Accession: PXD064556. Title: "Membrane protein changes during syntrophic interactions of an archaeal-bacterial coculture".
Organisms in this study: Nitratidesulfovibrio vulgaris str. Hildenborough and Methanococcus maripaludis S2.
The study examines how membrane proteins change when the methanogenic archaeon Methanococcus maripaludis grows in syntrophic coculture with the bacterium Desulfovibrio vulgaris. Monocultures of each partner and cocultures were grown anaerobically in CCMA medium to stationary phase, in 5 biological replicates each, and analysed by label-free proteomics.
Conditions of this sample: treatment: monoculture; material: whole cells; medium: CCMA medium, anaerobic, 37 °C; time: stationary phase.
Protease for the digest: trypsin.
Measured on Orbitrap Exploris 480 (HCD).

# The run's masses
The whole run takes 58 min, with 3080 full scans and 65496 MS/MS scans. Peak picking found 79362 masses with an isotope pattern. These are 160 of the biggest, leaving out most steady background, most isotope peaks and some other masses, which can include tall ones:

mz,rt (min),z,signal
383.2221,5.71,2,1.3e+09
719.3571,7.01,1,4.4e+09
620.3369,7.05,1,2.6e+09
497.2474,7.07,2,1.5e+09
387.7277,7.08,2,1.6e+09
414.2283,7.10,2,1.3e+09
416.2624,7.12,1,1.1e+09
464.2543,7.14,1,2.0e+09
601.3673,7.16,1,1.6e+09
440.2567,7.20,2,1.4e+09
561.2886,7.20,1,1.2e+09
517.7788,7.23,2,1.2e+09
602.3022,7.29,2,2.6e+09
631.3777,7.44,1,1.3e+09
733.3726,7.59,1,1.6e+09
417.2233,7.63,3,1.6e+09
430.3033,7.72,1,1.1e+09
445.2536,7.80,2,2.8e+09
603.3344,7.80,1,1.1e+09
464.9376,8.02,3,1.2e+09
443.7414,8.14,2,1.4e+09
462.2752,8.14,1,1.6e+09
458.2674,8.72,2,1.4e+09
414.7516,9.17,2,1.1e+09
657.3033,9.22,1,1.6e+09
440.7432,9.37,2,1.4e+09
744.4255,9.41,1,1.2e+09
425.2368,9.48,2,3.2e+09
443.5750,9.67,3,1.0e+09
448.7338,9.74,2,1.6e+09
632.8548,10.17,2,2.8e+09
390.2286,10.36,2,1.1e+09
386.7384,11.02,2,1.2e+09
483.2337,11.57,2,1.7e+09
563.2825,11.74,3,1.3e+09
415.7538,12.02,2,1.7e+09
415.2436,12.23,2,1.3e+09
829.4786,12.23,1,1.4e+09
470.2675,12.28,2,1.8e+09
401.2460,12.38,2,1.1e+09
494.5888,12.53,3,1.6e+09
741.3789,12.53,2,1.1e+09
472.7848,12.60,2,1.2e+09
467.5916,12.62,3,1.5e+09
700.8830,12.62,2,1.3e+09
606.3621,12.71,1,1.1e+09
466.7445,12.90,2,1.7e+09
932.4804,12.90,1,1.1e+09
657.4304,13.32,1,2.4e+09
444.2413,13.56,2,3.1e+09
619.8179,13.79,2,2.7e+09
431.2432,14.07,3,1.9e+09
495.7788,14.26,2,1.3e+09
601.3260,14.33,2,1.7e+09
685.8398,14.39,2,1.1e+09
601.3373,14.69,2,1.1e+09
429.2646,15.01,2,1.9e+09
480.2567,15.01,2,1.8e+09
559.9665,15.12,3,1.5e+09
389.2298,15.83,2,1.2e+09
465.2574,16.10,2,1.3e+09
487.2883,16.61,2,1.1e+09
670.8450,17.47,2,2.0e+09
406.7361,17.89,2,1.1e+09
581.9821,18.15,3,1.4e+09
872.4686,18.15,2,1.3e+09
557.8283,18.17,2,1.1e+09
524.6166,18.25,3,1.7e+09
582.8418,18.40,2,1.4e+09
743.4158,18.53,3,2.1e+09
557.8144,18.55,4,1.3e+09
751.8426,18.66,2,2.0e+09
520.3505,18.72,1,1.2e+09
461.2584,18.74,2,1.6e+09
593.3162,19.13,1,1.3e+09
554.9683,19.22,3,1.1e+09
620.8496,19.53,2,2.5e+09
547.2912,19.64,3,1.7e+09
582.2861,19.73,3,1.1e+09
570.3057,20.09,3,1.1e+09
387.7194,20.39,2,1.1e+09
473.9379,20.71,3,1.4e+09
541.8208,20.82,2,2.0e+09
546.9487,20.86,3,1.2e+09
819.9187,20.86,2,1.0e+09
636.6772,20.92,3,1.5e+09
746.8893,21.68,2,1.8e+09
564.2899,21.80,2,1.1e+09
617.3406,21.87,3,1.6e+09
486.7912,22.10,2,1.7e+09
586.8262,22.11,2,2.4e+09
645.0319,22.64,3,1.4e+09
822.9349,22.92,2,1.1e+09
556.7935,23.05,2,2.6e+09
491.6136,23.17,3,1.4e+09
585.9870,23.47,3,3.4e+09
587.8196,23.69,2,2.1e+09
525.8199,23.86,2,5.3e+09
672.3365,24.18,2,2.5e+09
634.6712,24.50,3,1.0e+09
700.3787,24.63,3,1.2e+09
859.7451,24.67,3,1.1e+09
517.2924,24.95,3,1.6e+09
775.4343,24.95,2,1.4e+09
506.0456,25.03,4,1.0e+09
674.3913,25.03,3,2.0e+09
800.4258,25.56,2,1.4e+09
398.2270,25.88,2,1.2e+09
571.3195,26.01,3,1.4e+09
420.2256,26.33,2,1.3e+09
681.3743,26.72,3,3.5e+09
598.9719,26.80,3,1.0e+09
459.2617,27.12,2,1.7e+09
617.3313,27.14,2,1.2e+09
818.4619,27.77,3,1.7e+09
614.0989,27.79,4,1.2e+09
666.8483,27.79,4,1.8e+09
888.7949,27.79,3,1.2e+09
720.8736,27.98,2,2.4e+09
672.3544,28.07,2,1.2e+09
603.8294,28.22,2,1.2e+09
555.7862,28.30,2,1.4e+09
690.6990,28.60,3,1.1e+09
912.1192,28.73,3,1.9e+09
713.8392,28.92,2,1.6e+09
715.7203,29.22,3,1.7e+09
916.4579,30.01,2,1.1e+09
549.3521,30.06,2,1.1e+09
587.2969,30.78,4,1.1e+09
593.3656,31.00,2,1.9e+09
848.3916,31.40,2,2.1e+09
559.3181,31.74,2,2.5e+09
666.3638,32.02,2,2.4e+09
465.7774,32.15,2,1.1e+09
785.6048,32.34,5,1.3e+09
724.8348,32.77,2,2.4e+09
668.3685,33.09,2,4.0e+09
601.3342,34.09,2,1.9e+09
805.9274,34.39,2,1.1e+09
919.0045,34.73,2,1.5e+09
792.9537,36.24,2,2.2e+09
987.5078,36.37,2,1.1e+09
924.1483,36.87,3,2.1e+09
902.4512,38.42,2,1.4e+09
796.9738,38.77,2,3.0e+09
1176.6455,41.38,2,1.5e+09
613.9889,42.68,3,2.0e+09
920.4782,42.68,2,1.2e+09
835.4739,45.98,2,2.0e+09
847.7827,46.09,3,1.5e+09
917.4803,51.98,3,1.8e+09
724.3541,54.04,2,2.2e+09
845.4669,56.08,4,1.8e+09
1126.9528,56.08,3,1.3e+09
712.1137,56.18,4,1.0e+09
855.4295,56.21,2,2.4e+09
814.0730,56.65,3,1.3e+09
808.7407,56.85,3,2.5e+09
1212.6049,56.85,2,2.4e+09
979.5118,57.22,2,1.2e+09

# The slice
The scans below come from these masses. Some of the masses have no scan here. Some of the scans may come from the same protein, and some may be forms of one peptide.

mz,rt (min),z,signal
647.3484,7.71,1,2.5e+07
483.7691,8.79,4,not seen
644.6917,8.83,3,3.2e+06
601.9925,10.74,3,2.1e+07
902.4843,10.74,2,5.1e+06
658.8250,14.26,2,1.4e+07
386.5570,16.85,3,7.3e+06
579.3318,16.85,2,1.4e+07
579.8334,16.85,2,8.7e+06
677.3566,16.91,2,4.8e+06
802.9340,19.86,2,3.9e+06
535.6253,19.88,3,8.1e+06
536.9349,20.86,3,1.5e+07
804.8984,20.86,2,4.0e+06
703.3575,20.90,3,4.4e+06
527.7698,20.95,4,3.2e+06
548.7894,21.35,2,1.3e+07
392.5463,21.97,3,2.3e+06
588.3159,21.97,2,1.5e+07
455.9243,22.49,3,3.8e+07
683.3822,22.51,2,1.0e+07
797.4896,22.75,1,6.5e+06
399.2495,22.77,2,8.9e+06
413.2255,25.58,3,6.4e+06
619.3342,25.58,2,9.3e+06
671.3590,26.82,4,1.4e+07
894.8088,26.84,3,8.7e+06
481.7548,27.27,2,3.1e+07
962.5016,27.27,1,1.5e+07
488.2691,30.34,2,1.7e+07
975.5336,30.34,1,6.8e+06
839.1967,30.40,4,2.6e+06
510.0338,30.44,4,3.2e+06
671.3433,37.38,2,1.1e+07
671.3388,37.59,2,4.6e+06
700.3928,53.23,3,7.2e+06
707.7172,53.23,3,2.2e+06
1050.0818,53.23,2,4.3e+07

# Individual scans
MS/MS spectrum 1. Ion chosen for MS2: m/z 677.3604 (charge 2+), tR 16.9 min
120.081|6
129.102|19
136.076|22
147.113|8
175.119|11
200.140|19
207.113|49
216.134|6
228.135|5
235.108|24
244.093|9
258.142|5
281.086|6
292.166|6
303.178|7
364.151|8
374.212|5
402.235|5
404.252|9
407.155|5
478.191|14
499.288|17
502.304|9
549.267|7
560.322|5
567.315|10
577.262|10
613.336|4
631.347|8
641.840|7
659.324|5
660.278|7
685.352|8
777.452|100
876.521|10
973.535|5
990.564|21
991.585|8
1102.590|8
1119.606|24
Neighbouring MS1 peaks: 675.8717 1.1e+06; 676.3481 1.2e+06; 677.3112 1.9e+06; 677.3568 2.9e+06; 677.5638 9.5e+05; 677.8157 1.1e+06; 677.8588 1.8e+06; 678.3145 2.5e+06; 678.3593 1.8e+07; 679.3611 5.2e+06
Annotated peaks: 147.113 = y1; 404.252 = y3; 567.315 = y4; 777.452 = y6; 876.521 = y7; 990.564 = y8; 1119.606 = y9; 641.840 = y10++; 235.108 = b2; 364.151 = b3; 478.191 = b4; 577.262 = b5; 129.102 = y1-H2O; 258.142 = y2-H2O; 973.535 = y8-NH3; 1102.590 = y9-NH3; 207.113 = a2; 549.267 = a5; 244.093 = internal-EN; 292.166 = internal-YK; 407.155 = internal-YEN; 502.304 = internal-PLYK; 631.347 = internal-PLYKE; 136.076 = imm(Y)
Proposed peptide: AYENVPLYKEK
Certainty: near certain

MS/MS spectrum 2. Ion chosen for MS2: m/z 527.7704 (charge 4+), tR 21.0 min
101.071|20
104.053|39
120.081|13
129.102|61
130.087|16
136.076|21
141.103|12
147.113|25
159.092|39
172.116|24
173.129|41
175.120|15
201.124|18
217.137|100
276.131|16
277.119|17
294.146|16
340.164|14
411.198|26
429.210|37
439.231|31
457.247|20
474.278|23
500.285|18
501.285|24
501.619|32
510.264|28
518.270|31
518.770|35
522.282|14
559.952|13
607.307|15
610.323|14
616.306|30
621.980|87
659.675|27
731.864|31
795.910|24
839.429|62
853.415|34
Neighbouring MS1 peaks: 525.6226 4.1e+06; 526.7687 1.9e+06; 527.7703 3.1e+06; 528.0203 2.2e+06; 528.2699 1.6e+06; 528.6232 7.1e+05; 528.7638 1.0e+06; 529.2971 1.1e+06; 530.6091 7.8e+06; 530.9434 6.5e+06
Annotated peaks: 147.113 = y1; 731.864 = y11++; 795.910 = y12++; 839.429 = y13++; 559.952 = y13+++; 621.980 = y14+++; 659.675 = y15+++; 129.102 = y1-H2O; 130.087 = y1-NH3; 217.137 = a2; 104.053 = imm(M); 159.092 = imm(W)
Proposed peptide: MIWSKEETWDRKEIEK
Certainty: very likely

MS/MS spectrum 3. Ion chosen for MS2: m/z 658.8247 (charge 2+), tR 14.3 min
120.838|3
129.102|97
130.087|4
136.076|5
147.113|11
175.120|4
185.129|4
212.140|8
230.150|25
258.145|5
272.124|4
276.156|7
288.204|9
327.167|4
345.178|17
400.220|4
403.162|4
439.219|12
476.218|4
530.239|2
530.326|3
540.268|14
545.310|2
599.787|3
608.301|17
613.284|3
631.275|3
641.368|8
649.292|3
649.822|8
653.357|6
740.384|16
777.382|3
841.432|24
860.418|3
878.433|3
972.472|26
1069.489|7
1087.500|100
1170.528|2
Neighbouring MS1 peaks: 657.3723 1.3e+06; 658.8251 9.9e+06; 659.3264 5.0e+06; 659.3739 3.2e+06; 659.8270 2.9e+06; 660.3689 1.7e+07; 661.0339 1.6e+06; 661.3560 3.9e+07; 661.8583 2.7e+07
Annotated peaks: 147.113 = y1; 276.156 = y2; 439.219 = y3; 540.268 = y4; 653.357 = y5; 740.384 = y6; 841.432 = y7; 972.472 = y8; 1087.500 = y9; 608.301 = y10++; 230.150 = b2; 345.178 = b3; 476.218 = b4; 777.382 = b7; 878.433 = b8; 1170.528 = b10; 129.102 = y1-H2O; 130.087 = y1-NH3; 258.145 = y2-H2O; 1069.489 = y9-H2O; 599.787 = y10-NH3++; 212.140 = b2-H2O; 327.167 = b3-H2O; 860.418 = b8-H2O; 649.822 = p-H2O++; 136.076 = imm(Y)
Proposed peptide: TKDMTSLTYEK
Certainty: near certain

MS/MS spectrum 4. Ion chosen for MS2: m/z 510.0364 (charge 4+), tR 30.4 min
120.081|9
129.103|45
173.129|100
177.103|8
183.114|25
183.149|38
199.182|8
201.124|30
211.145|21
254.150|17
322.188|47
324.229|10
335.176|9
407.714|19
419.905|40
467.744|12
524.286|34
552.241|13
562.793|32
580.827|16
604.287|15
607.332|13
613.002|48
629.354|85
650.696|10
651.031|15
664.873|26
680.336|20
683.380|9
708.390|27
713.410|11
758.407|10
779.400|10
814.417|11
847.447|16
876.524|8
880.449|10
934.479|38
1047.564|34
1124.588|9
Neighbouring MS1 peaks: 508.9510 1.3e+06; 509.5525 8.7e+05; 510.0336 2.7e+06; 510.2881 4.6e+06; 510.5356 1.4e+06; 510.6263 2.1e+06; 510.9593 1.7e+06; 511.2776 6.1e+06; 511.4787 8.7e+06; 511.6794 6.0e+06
Annotated peaks: 322.188 = y2; 552.241 = y4; 680.336 = y5; 779.400 = y6; 880.449 = y7; 1124.588 = y9; 562.793 = y9++; 683.380 = y11++; 613.002 = y15+++; 650.696 = y16+++; 201.124 = b2; 183.114 = b2-H2O; 173.129 = a2; 120.081 = imm(F); 651.031 = y16+++ isotope
Proposed peptide: SLDDLKKIPFTVKDDFR
Certainty: very likely

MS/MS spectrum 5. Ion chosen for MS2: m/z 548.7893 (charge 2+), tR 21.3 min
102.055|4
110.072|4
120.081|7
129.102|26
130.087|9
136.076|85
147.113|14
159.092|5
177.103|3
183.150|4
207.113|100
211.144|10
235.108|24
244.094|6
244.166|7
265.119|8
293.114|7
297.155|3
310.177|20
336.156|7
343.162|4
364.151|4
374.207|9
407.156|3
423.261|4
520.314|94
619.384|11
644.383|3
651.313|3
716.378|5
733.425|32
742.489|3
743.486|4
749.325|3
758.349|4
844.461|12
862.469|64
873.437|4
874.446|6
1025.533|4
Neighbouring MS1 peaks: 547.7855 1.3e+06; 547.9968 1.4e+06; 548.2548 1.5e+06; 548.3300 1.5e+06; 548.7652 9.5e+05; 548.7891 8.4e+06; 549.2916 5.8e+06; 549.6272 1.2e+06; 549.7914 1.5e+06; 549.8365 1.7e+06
Against scan 1, the neutral mass is about 257.14 Da lighter. The peaks in common include scan 1's b2, b3 and y1. Shifted by that mass: scan 1's y4 to 310.177 (y2 here), y6 to 520.314 (y4 here), y7 to 619.384 (y5 here), y8 to 733.425 (y6 here), y9 to 862.469 (y7 here).
Annotated peaks: 147.113 = y1; 310.177 = y2; 423.261 = y3; 520.314 = y4; 619.384 = y5; 733.425 = y6; 862.469 = y7; 1025.533 = y8; 235.108 = b2; 364.151 = b3; 129.102 = y1-H2O; 130.087 = y1-NH3; 844.461 = y7-H2O; 207.113 = a2; 336.156 = a3; 183.150 = internal-PL-CO; 211.144 = internal-PL; 244.094 = internal-EN; 265.119 = internal-YE-CO; 293.114 = internal-YE; 343.162 = internal-ENV; 374.207 = internal-PLY; 407.156 = internal-YEN; 102.055 = imm(E); 136.076 = imm(Y)
Proposed peptide: AYENVPLYK
Certainty: near certain

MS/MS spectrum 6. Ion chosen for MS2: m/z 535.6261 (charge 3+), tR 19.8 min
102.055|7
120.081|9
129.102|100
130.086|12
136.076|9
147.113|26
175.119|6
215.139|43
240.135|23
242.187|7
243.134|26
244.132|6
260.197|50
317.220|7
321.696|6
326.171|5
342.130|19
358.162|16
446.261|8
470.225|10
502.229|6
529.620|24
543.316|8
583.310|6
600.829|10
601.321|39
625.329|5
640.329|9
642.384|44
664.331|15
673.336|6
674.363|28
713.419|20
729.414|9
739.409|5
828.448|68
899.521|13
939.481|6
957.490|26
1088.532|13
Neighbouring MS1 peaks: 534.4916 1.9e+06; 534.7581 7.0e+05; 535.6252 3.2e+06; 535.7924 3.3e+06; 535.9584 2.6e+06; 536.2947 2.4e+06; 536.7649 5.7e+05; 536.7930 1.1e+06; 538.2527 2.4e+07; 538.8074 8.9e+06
Annotated peaks: 147.113 = y1; 260.197 = y2; 601.321 = y5; 729.414 = y6; 899.521 = y8; 543.316 = y10++; 600.829 = y11++; 674.363 = y12++; 673.336 = b12++; 129.102 = y1-H2O; 130.086 = y1-NH3; 242.187 = y2-H2O; 583.310 = y5-H2O; 240.135 = b2-H2O; 502.229 = b4-H2O; 664.331 = b12-H2O++; 102.055 = a1; 529.620 = p-H2O+++; 244.132 = internal-SVG; 342.130 = internal-PED; 470.225 = internal-KPED; 120.081 = imm(F)
Proposed peptide: EKFDSVGLKPEDIK
Certainty: near certain
Likely interfering peptide: LEDAPVELGK/2 at m/z 535.79, with 243.134 = b2; 317.220 = y3; 358.162 = b3; 446.261 = y4; 642.384 = y6; 713.419 = y7; 828.448 = y8; 957.490 = y9

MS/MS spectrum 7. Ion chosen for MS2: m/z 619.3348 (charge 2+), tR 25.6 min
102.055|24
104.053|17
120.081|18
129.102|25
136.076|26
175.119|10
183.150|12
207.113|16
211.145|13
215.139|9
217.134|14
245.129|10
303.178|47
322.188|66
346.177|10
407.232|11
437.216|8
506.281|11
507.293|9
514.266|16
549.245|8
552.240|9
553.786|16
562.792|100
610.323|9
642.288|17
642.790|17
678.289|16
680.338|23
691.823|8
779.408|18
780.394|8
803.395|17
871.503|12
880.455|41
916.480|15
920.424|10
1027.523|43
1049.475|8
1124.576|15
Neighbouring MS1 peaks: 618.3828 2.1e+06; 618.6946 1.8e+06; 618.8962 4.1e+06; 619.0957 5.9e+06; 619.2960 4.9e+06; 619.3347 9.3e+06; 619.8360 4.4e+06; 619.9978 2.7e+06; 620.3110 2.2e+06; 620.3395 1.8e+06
Relative to scan 4, this peptide measures about 799.46 Da lighter. The peaks in common include scan 4's y2, y4, y5, y6, y7, y9 and y9++.
Annotated peaks: 175.119 = y1; 322.188 = y2; 437.216 = y3; 552.240 = y4; 680.338 = y5; 779.408 = y6; 880.455 = y7; 1027.523 = y8; 514.266 = y8++; 1124.576 = y9; 562.792 = y9++; 211.145 = b2; 916.480 = b8; 553.786 = y9-H2O++; 183.150 = a2; 610.323 = p-H2O++; 217.134 = internal-PF-CO; 245.129 = internal-PF; 346.177 = internal-PFT; 120.081 = imm(F)
Proposed peptide: IPFTVKDDFR
Certainty: near certain
Likely interfering peptide: IAGRESKDAIYNEEMVSFENKEMDQR/5 at m/z 618.69, with 303.178 = y2; 549.245 = y4; 678.289 = y5; 920.424 = y7; 1049.475 = y8

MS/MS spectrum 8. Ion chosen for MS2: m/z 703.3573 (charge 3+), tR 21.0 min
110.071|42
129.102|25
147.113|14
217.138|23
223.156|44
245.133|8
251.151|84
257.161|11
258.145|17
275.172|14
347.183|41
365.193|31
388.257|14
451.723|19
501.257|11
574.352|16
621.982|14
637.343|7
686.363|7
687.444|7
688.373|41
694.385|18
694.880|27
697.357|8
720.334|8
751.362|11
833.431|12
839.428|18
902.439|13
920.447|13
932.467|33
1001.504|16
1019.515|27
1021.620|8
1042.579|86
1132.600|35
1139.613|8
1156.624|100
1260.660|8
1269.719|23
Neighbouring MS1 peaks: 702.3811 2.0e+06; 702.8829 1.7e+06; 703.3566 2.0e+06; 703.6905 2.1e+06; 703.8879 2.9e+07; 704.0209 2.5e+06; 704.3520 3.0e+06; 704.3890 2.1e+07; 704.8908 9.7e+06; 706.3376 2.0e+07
The same neutral mass as scan 2, at another charge and at about the same time. The peaks in common include scan 2's y1, y13++ and y14+++.
Annotated peaks: 147.113 = y1; 839.428 = y13++; 932.467 = y14++; 621.982 = y14+++; 245.133 = b2; 129.102 = y1-H2O; 258.145 = y2-H2O; 501.257 = y4-NH3; 217.138 = a2; 697.357 = p-H2O+++
Proposed peptide: MIWSKEETWDRKEIEK
Certainty: toss-up
Likely interfering peptide: HLNPEEISVIQK/2 at m/z 703.89, with 251.151 = b2; 275.172 = y2; 365.193 = b3; 388.257 = y3; 574.352 = y5; 687.444 = y6; 720.334 = b6; 920.447 = b8; 1019.515 = b9; 1042.579 = y9; 1132.600 = b10; 1156.624 = y10; 1260.660 = b11

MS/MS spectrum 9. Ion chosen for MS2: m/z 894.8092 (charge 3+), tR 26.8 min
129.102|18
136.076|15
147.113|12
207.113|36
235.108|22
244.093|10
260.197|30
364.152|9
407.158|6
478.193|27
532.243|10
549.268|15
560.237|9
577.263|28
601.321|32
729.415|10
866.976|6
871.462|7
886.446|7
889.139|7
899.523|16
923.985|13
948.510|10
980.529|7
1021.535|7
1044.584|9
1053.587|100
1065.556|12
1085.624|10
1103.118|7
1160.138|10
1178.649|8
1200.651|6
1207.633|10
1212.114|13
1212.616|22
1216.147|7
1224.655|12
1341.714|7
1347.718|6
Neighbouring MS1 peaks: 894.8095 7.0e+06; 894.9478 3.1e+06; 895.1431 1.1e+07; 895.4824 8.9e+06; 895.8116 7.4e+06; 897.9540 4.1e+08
Relative to scan 6, the neutral mass is about 1077.55 Da heavier. The peaks in common include that scan's y1, y2, y5, y6 and y8. Shifted by that mass, divided by the ion's charge: that scan's b12++ to 1212.114 (b21++ here).
Annotated peaks: 147.113 = y1; 260.197 = y2; 601.321 = y5; 729.415 = y6; 899.523 = y8; 1085.624 = y10; 1200.651 = y11; 1347.718 = y12; 866.976 = y15++; 948.510 = y16++; 1053.587 = y18++; 1103.118 = y19++; 1160.138 = y20++; 1224.655 = y21++; 235.108 = b2; 364.152 = b3; 478.193 = b4; 577.263 = b5; 1212.114 = b21++; 129.102 = y1-H2O; 1044.584 = y18-H2O++; 1216.147 = y21-NH3++; 560.237 = b5-NH3; 207.113 = a2; 549.268 = a5; 889.139 = p-NH3+++; 1341.714 = p++; 244.093 = internal-EN; 407.158 = internal-YEN; 136.076 = imm(Y); 1212.616 = b21++ isotope
Proposed peptide: AYENVPLYKEKFDSVGLKPEDIK
Certainty: near certain

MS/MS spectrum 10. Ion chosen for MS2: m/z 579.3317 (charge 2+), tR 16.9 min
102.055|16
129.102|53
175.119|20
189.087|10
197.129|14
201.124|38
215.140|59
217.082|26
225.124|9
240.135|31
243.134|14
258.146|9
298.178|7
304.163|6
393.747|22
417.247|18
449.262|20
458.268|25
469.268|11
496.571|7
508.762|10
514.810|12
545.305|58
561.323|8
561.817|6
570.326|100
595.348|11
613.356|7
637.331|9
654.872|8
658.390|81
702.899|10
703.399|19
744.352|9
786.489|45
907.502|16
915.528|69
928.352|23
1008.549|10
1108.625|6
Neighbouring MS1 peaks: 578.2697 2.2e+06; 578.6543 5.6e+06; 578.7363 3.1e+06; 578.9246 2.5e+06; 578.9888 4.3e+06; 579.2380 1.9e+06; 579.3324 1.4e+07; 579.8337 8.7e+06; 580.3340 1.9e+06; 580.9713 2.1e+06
Annotated peaks: 175.119 = y1; 304.163 = y2; 417.247 = y3; 545.305 = y4; 658.390 = y5; 786.489 = y6; 393.747 = y6++; 915.528 = y7; 458.268 = y7++; 514.810 = y8++; 243.134 = b2; 613.356 = b5; 449.262 = y7-H2O++; 225.124 = b2-H2O; 595.348 = b5-H2O; 298.178 = b5-H2O++; 102.055 = a1; 215.140 = a2; 570.326 = p-H2O++; 240.135 = internal-EK-H2O; 258.146 = internal-EK
Proposed peptide: EIEKIQLER
Certainty: near certain

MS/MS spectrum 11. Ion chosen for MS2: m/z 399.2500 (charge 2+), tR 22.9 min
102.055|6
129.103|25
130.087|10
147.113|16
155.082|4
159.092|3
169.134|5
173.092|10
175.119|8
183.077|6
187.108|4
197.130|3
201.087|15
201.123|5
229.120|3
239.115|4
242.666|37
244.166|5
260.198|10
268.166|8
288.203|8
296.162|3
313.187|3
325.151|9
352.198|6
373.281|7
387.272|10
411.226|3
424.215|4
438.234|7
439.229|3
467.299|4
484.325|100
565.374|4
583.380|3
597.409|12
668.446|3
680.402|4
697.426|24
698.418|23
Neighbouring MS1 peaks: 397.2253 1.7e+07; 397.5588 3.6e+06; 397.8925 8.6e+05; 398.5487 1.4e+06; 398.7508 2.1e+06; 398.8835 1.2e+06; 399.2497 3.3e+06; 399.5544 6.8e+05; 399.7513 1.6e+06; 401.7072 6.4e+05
Annotated peaks: 175.119 = y1; 288.203 = y2; 387.272 = y3; 484.325 = y4; 242.666 = y4++; 597.409 = y5; 668.446 = y6; 201.087 = b2; 411.226 = b4; 467.299 = y4-NH3; 183.077 = b2-H2O; 296.162 = b3-H2O; 102.055 = a1; 173.092 = a2; 169.134 = internal-PV-CO; 197.130 = internal-PV
Proposed peptide: EALPVLR
Certainty: near certain

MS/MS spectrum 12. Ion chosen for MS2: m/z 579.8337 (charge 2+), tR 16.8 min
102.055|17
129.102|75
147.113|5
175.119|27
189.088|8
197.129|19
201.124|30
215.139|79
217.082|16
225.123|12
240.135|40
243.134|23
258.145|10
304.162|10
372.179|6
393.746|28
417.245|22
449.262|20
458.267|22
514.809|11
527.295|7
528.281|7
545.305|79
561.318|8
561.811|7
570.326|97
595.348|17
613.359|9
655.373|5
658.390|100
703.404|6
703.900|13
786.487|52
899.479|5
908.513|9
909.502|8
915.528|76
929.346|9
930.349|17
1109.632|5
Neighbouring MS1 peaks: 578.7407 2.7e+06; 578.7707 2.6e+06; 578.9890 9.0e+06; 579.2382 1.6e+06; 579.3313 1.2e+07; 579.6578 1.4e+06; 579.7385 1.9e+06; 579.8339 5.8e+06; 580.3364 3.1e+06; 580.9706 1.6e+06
Annotated peaks: 175.119 = y1; 304.162 = y2; 417.245 = y3; 545.305 = y4; 658.390 = y5; 786.487 = y6; 393.746 = y6++; 915.528 = y7; 458.267 = y7++; 514.809 = y8++; 243.134 = b2; 372.179 = b3; 613.359 = b5; 527.295 = y4-H2O; 528.281 = y4-NH3; 449.262 = y7-H2O++; 225.123 = b2-H2O; 595.348 = b5-H2O; 102.055 = a1; 215.139 = a2; 570.326 = p-H2O++; 240.135 = internal-EK-H2O; 258.145 = internal-EK
Proposed peptide: EIEKIQLER via the M+1 peak
Certainty: near certain

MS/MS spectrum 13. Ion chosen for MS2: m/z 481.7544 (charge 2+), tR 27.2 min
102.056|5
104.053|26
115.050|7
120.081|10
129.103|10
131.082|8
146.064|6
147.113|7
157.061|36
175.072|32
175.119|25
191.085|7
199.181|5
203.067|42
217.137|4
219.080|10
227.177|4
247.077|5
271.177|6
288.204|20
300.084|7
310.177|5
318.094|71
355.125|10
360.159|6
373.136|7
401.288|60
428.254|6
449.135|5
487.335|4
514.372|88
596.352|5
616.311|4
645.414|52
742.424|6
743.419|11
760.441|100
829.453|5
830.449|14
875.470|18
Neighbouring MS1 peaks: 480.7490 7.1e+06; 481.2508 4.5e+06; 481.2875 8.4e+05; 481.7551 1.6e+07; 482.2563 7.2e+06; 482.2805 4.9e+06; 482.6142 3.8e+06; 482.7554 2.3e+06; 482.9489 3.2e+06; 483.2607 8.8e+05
Annotated peaks: 175.119 = y1; 288.204 = y2; 401.288 = y3; 514.372 = y4; 645.414 = y5; 760.441 = y6; 875.470 = y7; 203.067 = b2; 318.094 = b3; 449.135 = b4; 271.177 = y2-NH3; 742.424 = y6-H2O; 743.419 = y6-NH3; 300.084 = b3-H2O; 175.072 = a2; 199.181 = internal-LI-CO; 219.080 = internal-DM-CO; 227.177 = internal-LI; 247.077 = internal-DM; 360.159 = internal-DML; 104.053 = imm(M)
Proposed peptide: SDDMLIIR
Certainty: near certain

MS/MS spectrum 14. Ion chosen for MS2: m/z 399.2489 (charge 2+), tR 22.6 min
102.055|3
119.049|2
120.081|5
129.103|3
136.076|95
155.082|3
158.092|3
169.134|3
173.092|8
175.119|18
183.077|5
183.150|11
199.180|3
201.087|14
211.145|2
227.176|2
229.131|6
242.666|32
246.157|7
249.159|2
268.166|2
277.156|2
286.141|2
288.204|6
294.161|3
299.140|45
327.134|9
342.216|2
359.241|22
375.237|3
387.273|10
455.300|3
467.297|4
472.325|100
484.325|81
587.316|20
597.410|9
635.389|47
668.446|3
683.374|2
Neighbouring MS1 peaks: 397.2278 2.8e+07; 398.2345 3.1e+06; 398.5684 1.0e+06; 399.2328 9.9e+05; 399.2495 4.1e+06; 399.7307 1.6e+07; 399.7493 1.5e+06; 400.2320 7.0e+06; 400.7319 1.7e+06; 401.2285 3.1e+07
Same precursor as scan 11 and at about the same time. Recurring here: scan 11's b2, y1, y2, y3, y4, y4++, y5 and y6.
Annotated peaks: 175.119 = y1; 288.204 = y2; 387.273 = y3; 484.325 = y4; 242.666 = y4++; 597.410 = y5; 668.446 = y6; 201.087 = b2; 158.092 = y1-NH3; 467.297 = y4-NH3; 183.077 = b2-H2O; 102.055 = a1; 173.092 = a2
Proposed peptide: EALPVLR
Certainty: near certain

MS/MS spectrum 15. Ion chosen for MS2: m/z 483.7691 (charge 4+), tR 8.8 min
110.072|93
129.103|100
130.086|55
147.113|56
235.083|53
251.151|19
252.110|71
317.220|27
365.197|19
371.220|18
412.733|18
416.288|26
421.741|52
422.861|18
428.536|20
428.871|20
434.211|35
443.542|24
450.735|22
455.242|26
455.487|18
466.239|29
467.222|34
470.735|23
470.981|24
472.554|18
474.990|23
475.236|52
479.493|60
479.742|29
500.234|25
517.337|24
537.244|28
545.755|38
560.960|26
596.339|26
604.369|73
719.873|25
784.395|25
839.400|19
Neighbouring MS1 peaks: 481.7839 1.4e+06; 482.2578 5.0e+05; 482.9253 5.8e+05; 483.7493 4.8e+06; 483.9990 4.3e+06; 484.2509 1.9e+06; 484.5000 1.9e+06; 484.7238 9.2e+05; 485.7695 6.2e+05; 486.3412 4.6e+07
Annotated peaks: 147.113 = y1; 596.339 = y5; 251.151 = b2; 129.103 = y1-H2O; 130.086 = y1-NH3; 110.072 = imm(H)
Proposed peptide: IHASSGTTGKPTVVGYTKK
Certainty: toss-up
Likely interfering peptide: NHLENNPRDTHSTVGLK/4 at m/z 483.75, with 252.110 = b2; 317.220 = y3; 416.288 = y4; 517.337 = y5; 604.369 = y6

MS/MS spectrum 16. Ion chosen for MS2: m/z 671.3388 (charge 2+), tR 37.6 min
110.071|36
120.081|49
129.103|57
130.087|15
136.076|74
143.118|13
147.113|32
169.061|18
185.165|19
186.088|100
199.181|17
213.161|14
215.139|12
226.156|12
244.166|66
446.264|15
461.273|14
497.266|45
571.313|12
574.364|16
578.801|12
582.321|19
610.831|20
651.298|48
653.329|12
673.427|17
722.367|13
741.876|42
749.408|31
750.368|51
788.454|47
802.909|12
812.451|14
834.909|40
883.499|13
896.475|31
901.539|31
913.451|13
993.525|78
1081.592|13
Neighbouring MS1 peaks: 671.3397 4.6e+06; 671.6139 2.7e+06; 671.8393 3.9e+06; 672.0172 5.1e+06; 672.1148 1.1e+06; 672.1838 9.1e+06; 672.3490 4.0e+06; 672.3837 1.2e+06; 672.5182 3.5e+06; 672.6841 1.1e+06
Annotated peaks: 147.113 = y1; 244.166 = y2; 749.408 = y7; 896.475 = y8; 993.525 = y9; 497.266 = y9++; 578.801 = y10++; 186.088 = b2; 129.103 = y1-H2O; 130.087 = y1-NH3; 226.156 = y2-H2O; 169.061 = b2-NH3; 651.298 = internal-PFGMFA; 120.081 = imm(F); 136.076 = imm(Y)
Proposed peptide: ANYPFGMFAVPK
Certainty: near certain

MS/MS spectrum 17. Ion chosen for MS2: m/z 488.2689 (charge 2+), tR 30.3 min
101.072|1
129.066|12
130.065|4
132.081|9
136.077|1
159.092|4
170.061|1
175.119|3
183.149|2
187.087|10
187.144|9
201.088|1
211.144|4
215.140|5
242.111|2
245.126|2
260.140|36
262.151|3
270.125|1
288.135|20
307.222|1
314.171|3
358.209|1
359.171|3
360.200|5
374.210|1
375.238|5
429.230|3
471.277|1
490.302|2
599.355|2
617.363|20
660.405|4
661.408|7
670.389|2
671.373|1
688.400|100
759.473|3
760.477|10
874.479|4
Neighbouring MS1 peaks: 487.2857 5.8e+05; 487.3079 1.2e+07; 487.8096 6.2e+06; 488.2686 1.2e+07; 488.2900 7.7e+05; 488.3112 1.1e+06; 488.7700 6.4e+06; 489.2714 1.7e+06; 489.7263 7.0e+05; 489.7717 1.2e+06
Annotated peaks: 175.119 = y1; 262.151 = y2; 375.238 = y3; 617.363 = y5; 688.400 = y6; 874.479 = y7; 288.135 = b2; 359.171 = b3; 245.126 = y2-NH3; 358.209 = y3-NH3; 599.355 = y5-H2O; 670.389 = y6-H2O; 671.373 = y6-NH3; 429.230 = y7-NH3++; 270.125 = b2-H2O; 260.140 = a2; 201.088 = internal-AE; 314.171 = internal-AEL; 159.092 = imm(W)
Proposed peptide: TWAELISR
Certainty: near certain

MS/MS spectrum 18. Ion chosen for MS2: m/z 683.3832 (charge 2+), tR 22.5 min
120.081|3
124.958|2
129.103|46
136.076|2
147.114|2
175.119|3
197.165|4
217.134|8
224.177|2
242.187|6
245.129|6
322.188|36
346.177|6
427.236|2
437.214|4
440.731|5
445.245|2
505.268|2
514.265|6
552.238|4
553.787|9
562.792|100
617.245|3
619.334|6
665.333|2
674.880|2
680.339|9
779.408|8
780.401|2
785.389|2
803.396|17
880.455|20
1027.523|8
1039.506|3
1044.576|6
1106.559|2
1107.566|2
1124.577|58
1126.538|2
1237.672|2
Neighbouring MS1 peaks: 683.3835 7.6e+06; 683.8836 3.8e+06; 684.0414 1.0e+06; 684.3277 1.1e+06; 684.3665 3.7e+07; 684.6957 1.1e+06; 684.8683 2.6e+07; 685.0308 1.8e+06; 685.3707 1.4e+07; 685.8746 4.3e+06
Relative to scan 7, the neutral mass is about 128.10 Da heavier. Recurring here: scan 7's y4, y5, y6, y7, y8, y8++, y9 and y9++. Shifted by that mass: scan 7's b8 to 1044.576 (b9 here).
Annotated peaks: 175.119 = y1; 322.188 = y2; 437.214 = y3; 552.238 = y4; 680.339 = y5; 779.408 = y6; 880.455 = y7; 440.731 = y7++; 1027.523 = y8; 514.265 = y8++; 1124.577 = y9; 562.792 = y9++; 1237.672 = y10; 619.334 = y10++; 242.187 = b2; 1044.576 = b9; 1106.559 = y9-H2O; 553.787 = y9-H2O++; 224.177 = b2-H2O; 217.134 = internal-PF-CO; 245.129 = internal-PF; 346.177 = internal-PFT; 445.245 = internal-PFTV; 120.081 = imm(F); 1107.566 = y9-H2O isotope
Proposed peptide: KIPFTVKDDFR
Certainty: near certain

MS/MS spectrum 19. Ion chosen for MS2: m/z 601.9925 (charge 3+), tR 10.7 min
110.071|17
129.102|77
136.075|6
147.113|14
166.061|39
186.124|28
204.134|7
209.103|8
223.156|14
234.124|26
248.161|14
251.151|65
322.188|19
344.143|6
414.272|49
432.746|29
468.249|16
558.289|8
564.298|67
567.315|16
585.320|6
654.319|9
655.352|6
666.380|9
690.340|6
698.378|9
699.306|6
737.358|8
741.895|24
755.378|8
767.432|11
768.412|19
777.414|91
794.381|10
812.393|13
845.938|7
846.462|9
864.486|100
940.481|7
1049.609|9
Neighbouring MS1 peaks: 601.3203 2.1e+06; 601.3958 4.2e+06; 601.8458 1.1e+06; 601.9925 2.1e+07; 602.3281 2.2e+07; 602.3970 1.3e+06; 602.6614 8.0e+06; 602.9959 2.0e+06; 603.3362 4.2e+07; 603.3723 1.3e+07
Annotated peaks: 147.113 = y1; 248.161 = y2; 468.249 = y4; 567.315 = y5; 666.380 = y6; 767.432 = y7; 864.486 = y8; 432.746 = y8++; 1049.609 = y10; 698.378 = y14++; 741.895 = y15++; 777.414 = y16++; 845.938 = y17++; 564.298 = y17+++; 251.151 = b2; 322.188 = b3; 654.319 = b7; 812.393 = b9; 940.481 = b10; 129.102 = y1-H2O; 768.412 = y16-H2O++; 737.358 = b8-H2O; 794.381 = b9-H2O; 223.156 = a2; 186.124 = internal-GK; 209.103 = internal-HA; 110.071 = imm(H); 136.075 = imm(Y)
Proposed peptide: IHASSGTTGKPTVVGYTK
Certainty: near certain

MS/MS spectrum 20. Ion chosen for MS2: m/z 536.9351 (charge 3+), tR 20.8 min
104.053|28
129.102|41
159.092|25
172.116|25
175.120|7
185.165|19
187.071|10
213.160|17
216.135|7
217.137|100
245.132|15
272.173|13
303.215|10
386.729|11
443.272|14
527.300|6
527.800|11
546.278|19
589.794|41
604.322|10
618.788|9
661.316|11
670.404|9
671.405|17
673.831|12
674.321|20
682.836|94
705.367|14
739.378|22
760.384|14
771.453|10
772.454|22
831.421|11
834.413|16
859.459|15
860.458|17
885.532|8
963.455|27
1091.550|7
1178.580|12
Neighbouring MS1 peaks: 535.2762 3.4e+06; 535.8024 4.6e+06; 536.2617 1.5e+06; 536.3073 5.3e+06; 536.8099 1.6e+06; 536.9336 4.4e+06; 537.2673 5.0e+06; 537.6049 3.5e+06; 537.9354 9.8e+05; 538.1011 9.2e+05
Annotated peaks: 303.215 = y2; 604.322 = y4; 705.367 = y5; 834.413 = y6; 963.455 = y7; 1091.550 = y8; 546.278 = y8++; 1178.580 = y9; 589.794 = y9++; 682.836 = y10++; 739.378 = y11++; 245.132 = b2; 129.102 = y1-H2O; 673.831 = y10-H2O++; 674.321 = y10-NH3++; 217.137 = a2; 216.135 = internal-SK; 104.053 = imm(M); 159.092 = imm(W)
Proposed peptide: MIWSKEETWDRK
Certainty: near certain

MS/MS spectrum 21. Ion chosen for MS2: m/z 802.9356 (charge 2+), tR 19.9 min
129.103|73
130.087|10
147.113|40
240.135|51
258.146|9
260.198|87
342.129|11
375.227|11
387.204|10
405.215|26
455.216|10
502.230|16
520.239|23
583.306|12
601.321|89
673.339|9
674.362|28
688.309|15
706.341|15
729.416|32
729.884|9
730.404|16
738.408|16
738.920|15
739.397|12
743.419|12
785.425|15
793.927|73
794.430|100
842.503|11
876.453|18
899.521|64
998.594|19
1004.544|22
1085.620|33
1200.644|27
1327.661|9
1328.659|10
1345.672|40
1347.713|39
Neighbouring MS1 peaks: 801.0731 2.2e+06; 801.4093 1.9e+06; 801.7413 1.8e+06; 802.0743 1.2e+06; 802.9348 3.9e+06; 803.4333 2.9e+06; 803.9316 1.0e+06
The same neutral mass as scan 6, in a different charge state and at about the same time. Recurring here: scan 6's b12++, y1, y2, y5, y6, y8 and y12++.
Annotated peaks: 147.113 = y1; 260.198 = y2; 375.227 = y3; 601.321 = y5; 729.416 = y6; 842.503 = y7; 899.521 = y8; 998.594 = y9; 1085.620 = y10; 1200.644 = y11; 1347.713 = y12; 674.362 = y12++; 738.408 = y13++; 258.146 = b2; 405.215 = b3; 520.239 = b4; 706.341 = b6; 876.453 = b8; 1004.544 = b9; 1345.672 = b12; 673.339 = b12++; 729.884 = b13++; 129.103 = y1-H2O; 130.087 = y1-NH3; 583.306 = y5-H2O; 240.135 = b2-H2O; 387.204 = b3-H2O; 502.230 = b4-H2O; 1327.661 = b12-H2O; 1328.659 = b12-NH3; 793.927 = p-H2O++; 794.430 = p-NH3++; 342.129 = internal-PED; 455.216 = internal-PEDI
Proposed peptide: EKFDSVGLKPEDIK
Certainty: near certain

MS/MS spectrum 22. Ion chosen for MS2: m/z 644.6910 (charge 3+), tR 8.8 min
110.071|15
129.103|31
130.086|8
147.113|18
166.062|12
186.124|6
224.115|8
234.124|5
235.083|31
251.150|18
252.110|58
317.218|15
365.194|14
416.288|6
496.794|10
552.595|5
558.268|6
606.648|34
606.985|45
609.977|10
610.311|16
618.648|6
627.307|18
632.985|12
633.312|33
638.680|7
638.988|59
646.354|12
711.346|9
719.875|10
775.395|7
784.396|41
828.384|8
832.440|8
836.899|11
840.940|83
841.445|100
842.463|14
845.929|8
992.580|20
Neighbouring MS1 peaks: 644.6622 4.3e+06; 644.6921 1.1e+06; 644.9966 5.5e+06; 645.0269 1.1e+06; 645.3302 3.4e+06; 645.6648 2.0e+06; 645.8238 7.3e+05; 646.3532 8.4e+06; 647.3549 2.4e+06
Against scan 19, this peptide measures about 128.10 Da heavier. Shared peaks include scan 19's b2 and y1. Shifted by that mass, divided by the ion's charge: that scan's y8 to 992.580 (y9 here), y8++ to 496.794 (y9++ here).
Annotated peaks: 147.113 = y1; 992.580 = y9; 496.794 = y9++; 251.150 = b2; 129.103 = y1-H2O; 130.086 = y1-NH3; 110.071 = imm(H)
Proposed peptide: IHASSGTTGKPTVVGYTKK
Certainty: toss-up

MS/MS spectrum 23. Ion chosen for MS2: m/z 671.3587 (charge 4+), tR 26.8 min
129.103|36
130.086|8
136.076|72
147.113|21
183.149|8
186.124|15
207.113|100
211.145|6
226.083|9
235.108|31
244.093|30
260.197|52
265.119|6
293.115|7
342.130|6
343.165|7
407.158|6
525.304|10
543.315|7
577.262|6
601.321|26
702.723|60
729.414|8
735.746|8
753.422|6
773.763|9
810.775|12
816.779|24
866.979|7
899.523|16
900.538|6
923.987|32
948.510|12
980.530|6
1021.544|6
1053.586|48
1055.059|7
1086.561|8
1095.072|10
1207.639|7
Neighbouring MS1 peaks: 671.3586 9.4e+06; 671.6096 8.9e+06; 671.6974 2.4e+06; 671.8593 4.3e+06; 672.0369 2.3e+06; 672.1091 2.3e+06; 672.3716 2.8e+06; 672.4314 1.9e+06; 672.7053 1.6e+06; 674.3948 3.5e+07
Same neutral mass as scan 9, in a different charge state and at about the same time. Shared peaks include that scan's y1, y2, y5, y6, y8, y15++, y16++ and y18++.
Annotated peaks: 147.113 = y1; 260.197 = y2; 601.321 = y5; 729.414 = y6; 899.523 = y8; 543.315 = y10++; 866.979 = y15++; 948.510 = y16++; 1053.586 = y18++; 702.723 = y18+++; 735.746 = y19+++; 773.763 = y20+++; 816.779 = y21+++; 235.108 = b2; 577.262 = b5; 129.103 = y1-H2O; 130.086 = y1-NH3; 207.113 = a2; 183.149 = internal-PL-CO; 211.145 = internal-PL; 226.083 = internal-EN-H2O; 244.093 = internal-EN; 265.119 = internal-YE-CO; 293.115 = internal-YE; 342.130 = internal-PED; 343.165 = internal-ENV; 407.158 = internal-YEN; 136.076 = imm(Y)
Proposed peptide: AYENVPLYKEKFDSVGLKPEDIK
Certainty: near certain

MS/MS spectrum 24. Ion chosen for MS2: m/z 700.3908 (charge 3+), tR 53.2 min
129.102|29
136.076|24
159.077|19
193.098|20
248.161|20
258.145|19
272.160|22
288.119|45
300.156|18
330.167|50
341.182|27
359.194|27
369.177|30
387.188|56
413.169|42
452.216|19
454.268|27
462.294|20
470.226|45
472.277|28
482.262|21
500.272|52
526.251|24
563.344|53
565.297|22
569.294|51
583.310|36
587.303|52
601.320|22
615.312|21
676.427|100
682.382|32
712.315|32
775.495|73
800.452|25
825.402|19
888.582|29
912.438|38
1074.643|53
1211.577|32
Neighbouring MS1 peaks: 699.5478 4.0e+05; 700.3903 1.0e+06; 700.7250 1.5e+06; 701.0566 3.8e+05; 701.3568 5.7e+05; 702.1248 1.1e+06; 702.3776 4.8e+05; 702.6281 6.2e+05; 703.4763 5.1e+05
Annotated peaks: 248.161 = y2; 462.294 = y4; 563.344 = y5; 676.427 = y6; 775.495 = y7; 888.582 = y8; 1074.643 = y10; 800.452 = y15++; 159.077 = b2; 288.119 = b3; 387.188 = b4; 500.272 = b5; 912.438 = b9; 1211.577 = b12; 129.102 = y1-H2O; 369.177 = b4-H2O; 482.262 = b5-H2O; 359.194 = a4; 472.277 = a5; 300.156 = internal-GEI; 413.169 = internal-PEGE; 526.251 = internal-PEGEI
Proposed peptide: TGEVLPEGEIGELVITTLTK
Certainty: near certain

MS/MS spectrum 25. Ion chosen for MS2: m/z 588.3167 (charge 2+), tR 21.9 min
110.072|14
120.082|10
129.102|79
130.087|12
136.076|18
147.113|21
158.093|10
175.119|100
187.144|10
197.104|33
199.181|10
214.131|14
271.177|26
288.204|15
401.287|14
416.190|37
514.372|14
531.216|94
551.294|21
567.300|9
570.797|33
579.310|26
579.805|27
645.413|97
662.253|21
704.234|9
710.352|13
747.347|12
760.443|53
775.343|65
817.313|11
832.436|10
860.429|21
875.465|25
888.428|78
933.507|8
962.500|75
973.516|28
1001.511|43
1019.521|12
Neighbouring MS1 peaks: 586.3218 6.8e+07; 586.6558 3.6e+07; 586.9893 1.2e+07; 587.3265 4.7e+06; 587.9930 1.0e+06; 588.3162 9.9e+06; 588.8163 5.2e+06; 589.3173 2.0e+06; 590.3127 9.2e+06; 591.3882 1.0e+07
Compared with scan 13, the neutral mass is about 213.12 Da heavier. Shared peaks include that scan's y1, y2, y3, y4, y5, y6 and y7. Shifted by that mass: scan 13's b2 to 416.190 (b4 here), b3 to 531.216 (b5 here), b4 to 662.253 (b6 here).
Annotated peaks: 175.119 = y1; 288.204 = y2; 401.287 = y3; 514.372 = y4; 645.413 = y5; 760.443 = y6; 875.465 = y7; 962.500 = y8; 214.131 = b2; 416.190 = b4; 531.216 = b5; 662.253 = b6; 775.343 = b7; 888.428 = b8; 1001.511 = b9; 158.093 = y1-NH3; 271.177 = y2-NH3; 551.294 = y9-NH3++; 197.104 = b2-NH3; 747.347 = a7; 860.429 = a8; 973.516 = a9; 579.310 = p-H2O++; 579.805 = p-NH3++
Proposed peptide: GRSDDMLIIR
Certainty: near certain

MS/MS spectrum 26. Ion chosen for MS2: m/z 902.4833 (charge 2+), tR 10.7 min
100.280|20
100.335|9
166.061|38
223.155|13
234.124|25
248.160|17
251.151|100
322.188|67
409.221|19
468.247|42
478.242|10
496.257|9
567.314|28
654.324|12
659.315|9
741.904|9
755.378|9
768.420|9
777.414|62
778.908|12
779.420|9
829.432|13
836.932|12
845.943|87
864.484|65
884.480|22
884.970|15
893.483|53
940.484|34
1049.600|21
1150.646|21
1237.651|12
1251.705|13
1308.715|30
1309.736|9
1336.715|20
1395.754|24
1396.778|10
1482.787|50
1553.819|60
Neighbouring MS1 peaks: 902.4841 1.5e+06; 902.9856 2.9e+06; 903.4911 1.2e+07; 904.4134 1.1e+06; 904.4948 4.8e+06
Same neutral mass as scan 19, in a different charge state and at about the same time. Shared peaks include that scan's y2, y4, y5, y8, y10, y15++, y16++ and y17++.
Annotated peaks: 248.160 = y2; 468.247 = y4; 567.314 = y5; 864.484 = y8; 1049.600 = y10; 1150.646 = y11; 1251.705 = y12; 1308.715 = y13; 1395.754 = y14; 1482.787 = y15; 741.904 = y15++; 1553.819 = y16; 777.414 = y16++; 845.943 = y17++; 251.151 = b2; 322.188 = b3; 409.221 = b4; 496.257 = b5; 654.324 = b7; 755.378 = b8; 940.484 = b10; 1237.651 = b13; 1336.715 = b14; 778.908 = b16++; 829.432 = b17++; 836.932 = y17-H2O++; 478.242 = b5-H2O; 223.155 = a2; 893.483 = p-H2O++
Proposed peptide: IHASSGTTGKPTVVGYTK
Certainty: near certain

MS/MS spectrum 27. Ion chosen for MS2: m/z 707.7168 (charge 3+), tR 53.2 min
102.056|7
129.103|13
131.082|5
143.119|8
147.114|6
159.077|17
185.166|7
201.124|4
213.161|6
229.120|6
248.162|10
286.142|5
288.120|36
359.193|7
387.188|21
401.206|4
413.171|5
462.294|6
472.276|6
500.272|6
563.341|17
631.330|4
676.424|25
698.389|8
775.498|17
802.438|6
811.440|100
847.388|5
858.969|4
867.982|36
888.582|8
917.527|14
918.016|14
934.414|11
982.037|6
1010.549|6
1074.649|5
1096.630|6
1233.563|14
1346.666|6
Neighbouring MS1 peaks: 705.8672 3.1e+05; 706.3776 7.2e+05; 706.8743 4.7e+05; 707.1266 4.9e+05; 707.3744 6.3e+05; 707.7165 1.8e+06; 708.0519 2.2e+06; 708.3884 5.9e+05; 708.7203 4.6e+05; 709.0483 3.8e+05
Relative to scan 24, this peptide measures about 21.98 Da heavier. Recurring here: scan 24's b5, y2, y4, y5, y6, y7, y8 and y10. Shifted by that mass, divided by the ion's charge: that scan's b9 to 934.414, b12 to 1233.563, y15++ to 811.440.
Annotated peaks: 147.114 = y1; 248.162 = y2; 462.294 = y4; 563.341 = y5; 676.424 = y6; 775.498 = y7; 888.582 = y8; 1074.649 = y10; 698.389 = y13++; 811.440 = y15++; 867.982 = y16++; 917.527 = y17++; 982.037 = y18++; 1010.549 = y19++; 159.077 = b2; 288.120 = b3; 387.188 = b4; 500.272 = b5; 934.414 = b9; 1233.563 = b12; 1346.666 = b13; 129.103 = y1-H2O; 802.438 = y15-H2O++; 858.969 = y16-H2O++; 131.082 = a2; 359.193 = a4; 472.276 = a5; 185.166 = internal-VL-CO; 201.124 = internal-EV-CO; 213.161 = internal-VL; 229.120 = internal-EV; 286.142 = internal-GEV; 102.056 = imm(E)
Proposed peptide: TGEVLPEGEIGELVITTLTK plus a sodium ion in place of a proton (+21.982 Da), site not determined
Certainty: very likely

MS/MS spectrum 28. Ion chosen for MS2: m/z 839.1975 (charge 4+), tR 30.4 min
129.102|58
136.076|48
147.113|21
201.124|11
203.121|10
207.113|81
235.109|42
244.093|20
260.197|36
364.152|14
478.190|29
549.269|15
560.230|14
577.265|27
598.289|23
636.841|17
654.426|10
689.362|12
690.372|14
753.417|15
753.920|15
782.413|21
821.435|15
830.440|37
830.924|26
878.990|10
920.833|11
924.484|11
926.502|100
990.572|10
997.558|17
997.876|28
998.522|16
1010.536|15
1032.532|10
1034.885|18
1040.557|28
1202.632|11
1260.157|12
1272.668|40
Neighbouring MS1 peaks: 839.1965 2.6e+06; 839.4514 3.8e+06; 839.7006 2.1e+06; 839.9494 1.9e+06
Relative to scan 9, this peptide measures about 671.36 Da heavier. Recurring here: scan 9's b2, b3, b4, b5, y1 and y2. Moved by the same mass: scan 9's y5 to 1272.668 (y11 here).
Annotated peaks: 147.113 = y1; 260.197 = y2; 690.372 = y6; 1272.668 = y11; 636.841 = y11++; 878.990 = y16++; 926.502 = y24+++; 997.558 = y26+++; 1040.557 = y27+++; 821.435 = y28++++; 235.109 = b2; 364.152 = b3; 478.190 = b4; 577.265 = b5; 129.102 = y1-H2O; 560.230 = b5-NH3; 1032.532 = b18-H2O++; 1260.157 = b22-NH3++; 207.113 = a2; 549.269 = a5; 201.124 = internal-SL; 244.093 = internal-EN; 136.076 = imm(Y)
Proposed peptide: AYENVPLYKEKFDSVGLKPEDIKSLDDLK
Certainty: very likely

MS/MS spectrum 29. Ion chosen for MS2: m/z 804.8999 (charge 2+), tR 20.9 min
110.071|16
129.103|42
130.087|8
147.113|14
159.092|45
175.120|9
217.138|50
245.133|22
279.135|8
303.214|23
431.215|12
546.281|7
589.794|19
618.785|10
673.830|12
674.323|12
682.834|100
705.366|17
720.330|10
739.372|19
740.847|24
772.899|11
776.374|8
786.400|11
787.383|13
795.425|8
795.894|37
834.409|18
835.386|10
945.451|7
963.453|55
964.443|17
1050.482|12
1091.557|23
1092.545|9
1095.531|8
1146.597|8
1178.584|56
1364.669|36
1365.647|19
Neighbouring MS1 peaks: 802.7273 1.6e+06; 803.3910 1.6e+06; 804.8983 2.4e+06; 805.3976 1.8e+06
The same neutral mass as scan 20, in a different charge state and at about the same time. Shared peaks include scan 20's y6, y7, y8, y8++, y9, y9++, y10++ and y11++.
Annotated peaks: 147.113 = y1; 303.214 = y2; 705.366 = y5; 834.409 = y6; 963.453 = y7; 1091.557 = y8; 546.281 = y8++; 1178.584 = y9; 589.794 = y9++; 1364.669 = y10; 682.834 = y10++; 739.372 = y11++; 245.133 = b2; 431.215 = b3; 129.103 = y1-H2O; 130.087 = y1-NH3; 945.451 = y7-H2O; 673.830 = y10-H2O++; 674.323 = y10-NH3++; 217.138 = a2; 795.894 = p-H2O++; 159.092 = imm(W)
Proposed peptide: MIWSKEETWDRK
Certainty: near certain

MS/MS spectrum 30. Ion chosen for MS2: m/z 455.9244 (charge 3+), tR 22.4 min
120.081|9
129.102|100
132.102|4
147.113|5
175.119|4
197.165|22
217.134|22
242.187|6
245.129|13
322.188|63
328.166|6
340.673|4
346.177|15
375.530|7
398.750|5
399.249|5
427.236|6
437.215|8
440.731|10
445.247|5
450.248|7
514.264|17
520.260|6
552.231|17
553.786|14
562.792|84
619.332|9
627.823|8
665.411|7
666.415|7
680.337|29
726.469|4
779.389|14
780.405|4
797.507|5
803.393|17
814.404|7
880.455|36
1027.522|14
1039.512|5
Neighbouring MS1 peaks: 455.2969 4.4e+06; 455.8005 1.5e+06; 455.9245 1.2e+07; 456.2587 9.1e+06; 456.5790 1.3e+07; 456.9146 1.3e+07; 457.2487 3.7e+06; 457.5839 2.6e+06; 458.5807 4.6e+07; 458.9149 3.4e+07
The same neutral mass as scan 18, in a different charge state and at about the same time. Recurring here: that scan's y3, y5, y7, y7++, y8, y8++, y9++ and y10++.
Annotated peaks: 175.119 = y1; 322.188 = y2; 437.215 = y3; 680.337 = y5; 340.673 = y5++; 880.455 = y7; 440.731 = y7++; 1027.522 = y8; 514.264 = y8++; 562.792 = y9++; 375.530 = y9+++; 619.332 = y10++; 242.187 = b2; 553.786 = y9-H2O++; 399.249 = b7-NH3++; 450.248 = p-NH3+++; 217.134 = internal-PF-CO; 245.129 = internal-PF; 328.166 = internal-PFT-H2O; 346.177 = internal-PFT; 445.247 = internal-PFTV; 120.081 = imm(F)
Proposed peptide: KIPFTVKDDFR
Certainty: near certain

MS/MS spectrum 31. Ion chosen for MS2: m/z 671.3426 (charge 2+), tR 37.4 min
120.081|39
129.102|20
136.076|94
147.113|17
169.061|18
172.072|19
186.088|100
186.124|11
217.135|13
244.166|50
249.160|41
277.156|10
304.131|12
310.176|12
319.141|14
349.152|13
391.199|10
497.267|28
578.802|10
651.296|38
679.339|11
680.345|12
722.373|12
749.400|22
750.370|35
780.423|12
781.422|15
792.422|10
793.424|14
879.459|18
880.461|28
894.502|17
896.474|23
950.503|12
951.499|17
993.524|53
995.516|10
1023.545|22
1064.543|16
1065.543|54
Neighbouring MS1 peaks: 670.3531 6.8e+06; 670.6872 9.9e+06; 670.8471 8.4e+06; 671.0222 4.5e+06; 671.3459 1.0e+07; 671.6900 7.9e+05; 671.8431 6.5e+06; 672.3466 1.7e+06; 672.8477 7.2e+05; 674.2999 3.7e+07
Same precursor as scan 16 and at about the same time. The peaks in common include scan 16's b2, y1, y2, y7, y8, y9, y9++ and y10++.
Annotated peaks: 147.113 = y1; 244.166 = y2; 749.400 = y7; 896.474 = y8; 993.524 = y9; 497.267 = y9++; 578.802 = y10++; 186.088 = b2; 349.152 = b3; 129.102 = y1-H2O; 169.061 = b2-NH3; 651.296 = internal-PFGMFA; 120.081 = imm(F); 136.076 = imm(Y)
Proposed peptide: ANYPFGMFAVPK
Certainty: near certain

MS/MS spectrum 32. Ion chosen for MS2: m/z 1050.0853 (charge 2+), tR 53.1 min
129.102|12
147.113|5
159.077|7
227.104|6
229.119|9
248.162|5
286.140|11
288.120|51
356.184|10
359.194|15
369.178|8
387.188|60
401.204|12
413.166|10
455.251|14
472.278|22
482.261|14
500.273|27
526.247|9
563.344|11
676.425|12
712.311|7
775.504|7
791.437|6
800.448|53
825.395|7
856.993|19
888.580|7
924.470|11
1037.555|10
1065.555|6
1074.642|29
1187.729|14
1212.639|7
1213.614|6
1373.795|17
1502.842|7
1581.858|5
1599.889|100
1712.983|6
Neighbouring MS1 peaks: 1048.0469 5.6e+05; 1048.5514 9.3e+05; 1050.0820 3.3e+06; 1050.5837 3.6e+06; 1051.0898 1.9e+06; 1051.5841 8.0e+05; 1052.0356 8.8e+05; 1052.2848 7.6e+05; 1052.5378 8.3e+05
Same neutral mass as scan 24, in a different charge state and at about the same time. Shared peaks include that scan's b5, y2, y5, y6, y7, y8, y10 and y15++.
Annotated peaks: 147.113 = y1; 248.162 = y2; 563.344 = y5; 676.425 = y6; 775.504 = y7; 888.580 = y8; 1074.642 = y10; 1187.729 = y11; 1373.795 = y13; 1502.842 = y14; 1599.889 = y15; 800.448 = y15++; 1712.983 = y16; 856.993 = y16++; 159.077 = b2; 288.120 = b3; 387.188 = b4; 500.273 = b5; 129.102 = y1-H2O; 791.437 = y15-H2O++; 369.178 = b4-H2O; 482.261 = b5-H2O; 359.194 = a4; 472.278 = a5; 227.104 = internal-PE; 229.119 = internal-EV; 286.140 = internal-GEV; 413.166 = internal-PEGE
Proposed peptide: TGEVLPEGEIGELVITTLTK
Certainty: near certain

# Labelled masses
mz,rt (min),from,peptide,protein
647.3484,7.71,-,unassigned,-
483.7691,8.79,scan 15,IHASSGTTGKPTVVGYTKK (uncertain),"ftsA-2, if the peptide is right"
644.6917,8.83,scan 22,IHASSGTTGKPTVVGYTKK (uncertain),"ftsA-2, if the peptide is right"
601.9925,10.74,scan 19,IHASSGTTGKPTVVGYTK,ftsA-2
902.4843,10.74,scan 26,IHASSGTTGKPTVVGYTK,ftsA-2
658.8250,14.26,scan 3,TKDMTSLTYEK,ftsA-2
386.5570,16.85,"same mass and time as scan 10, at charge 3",EIEKIQLER,ftsA-2
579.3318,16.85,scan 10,EIEKIQLER,ftsA-2
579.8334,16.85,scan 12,EIEKIQLER via the M+1 peak,ftsA-2
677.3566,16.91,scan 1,AYENVPLYKEK,ftsA-2
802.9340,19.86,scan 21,EKFDSVGLKPEDIK,ftsA-2
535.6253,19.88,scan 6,EKFDSVGLKPEDIK,ftsA-2
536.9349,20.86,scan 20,MIWSKEETWDRK,ftsA-2
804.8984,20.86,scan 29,MIWSKEETWDRK,ftsA-2
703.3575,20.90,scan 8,MIWSKEETWDRKEIEK (uncertain),"ftsA-2, if the peptide is right"
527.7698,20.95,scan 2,MIWSKEETWDRKEIEK,ftsA-2
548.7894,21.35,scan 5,AYENVPLYK,ftsA-2
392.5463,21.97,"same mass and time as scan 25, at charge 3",GRSDDMLIIR,ftsA-2
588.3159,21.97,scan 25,GRSDDMLIIR,ftsA-2
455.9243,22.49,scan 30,KIPFTVKDDFR,ftsA-2
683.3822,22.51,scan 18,KIPFTVKDDFR,ftsA-2
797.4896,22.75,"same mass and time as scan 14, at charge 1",EALPVLR,ftsA-2
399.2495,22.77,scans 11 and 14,EALPVLR,ftsA-2
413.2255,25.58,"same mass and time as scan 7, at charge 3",IPFTVKDDFR,ftsA-2
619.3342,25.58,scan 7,IPFTVKDDFR,ftsA-2
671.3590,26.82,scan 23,AYENVPLYKEKFDSVGLKPEDIK,ftsA-2
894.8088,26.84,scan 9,AYENVPLYKEKFDSVGLKPEDIK,ftsA-2
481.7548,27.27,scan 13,SDDMLIIR,ftsA-2
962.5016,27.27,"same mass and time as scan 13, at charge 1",SDDMLIIR,ftsA-2
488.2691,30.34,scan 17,TWAELISR,ftsA-2
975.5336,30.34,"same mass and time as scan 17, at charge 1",TWAELISR,ftsA-2
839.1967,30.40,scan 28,AYENVPLYKEKFDSVGLKPEDIKSLDDLK,ftsA-2
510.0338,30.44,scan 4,SLDDLKKIPFTVKDDFR,ftsA-2
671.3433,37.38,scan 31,ANYPFGMFAVPK,ftsA-2
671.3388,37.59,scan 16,ANYPFGMFAVPK,ftsA-2
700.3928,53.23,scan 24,TGEVLPEGEIGELVITTLTK,ftsA-2
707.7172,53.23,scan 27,"TGEVLPEGEIGELVITTLTK, carrying a sodium ion in place of a proton (+21.982 Da) at an undetermined site",ftsA-2
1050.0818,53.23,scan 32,TGEVLPEGEIGELVITTLTK,ftsA-2

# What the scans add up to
- Scans 1, 2, 3, 4, 5, 6, 7, 9, 10, 11, 12, 13, 14, 16, 17, 18, 19, 20, 21, 23, 24, 25, 26, 27, 28, 29, 30, 31 and 32: 19 peptides of Coenzyme F390 synthetase (ftsA-2, Q6M0V8). These scans cover residues 1-21, 29-80, 86-103, 108-115, 270-296, 299-309 and 324-333 of its 433 residues. Scans 8, 15 and 22 may belong here too.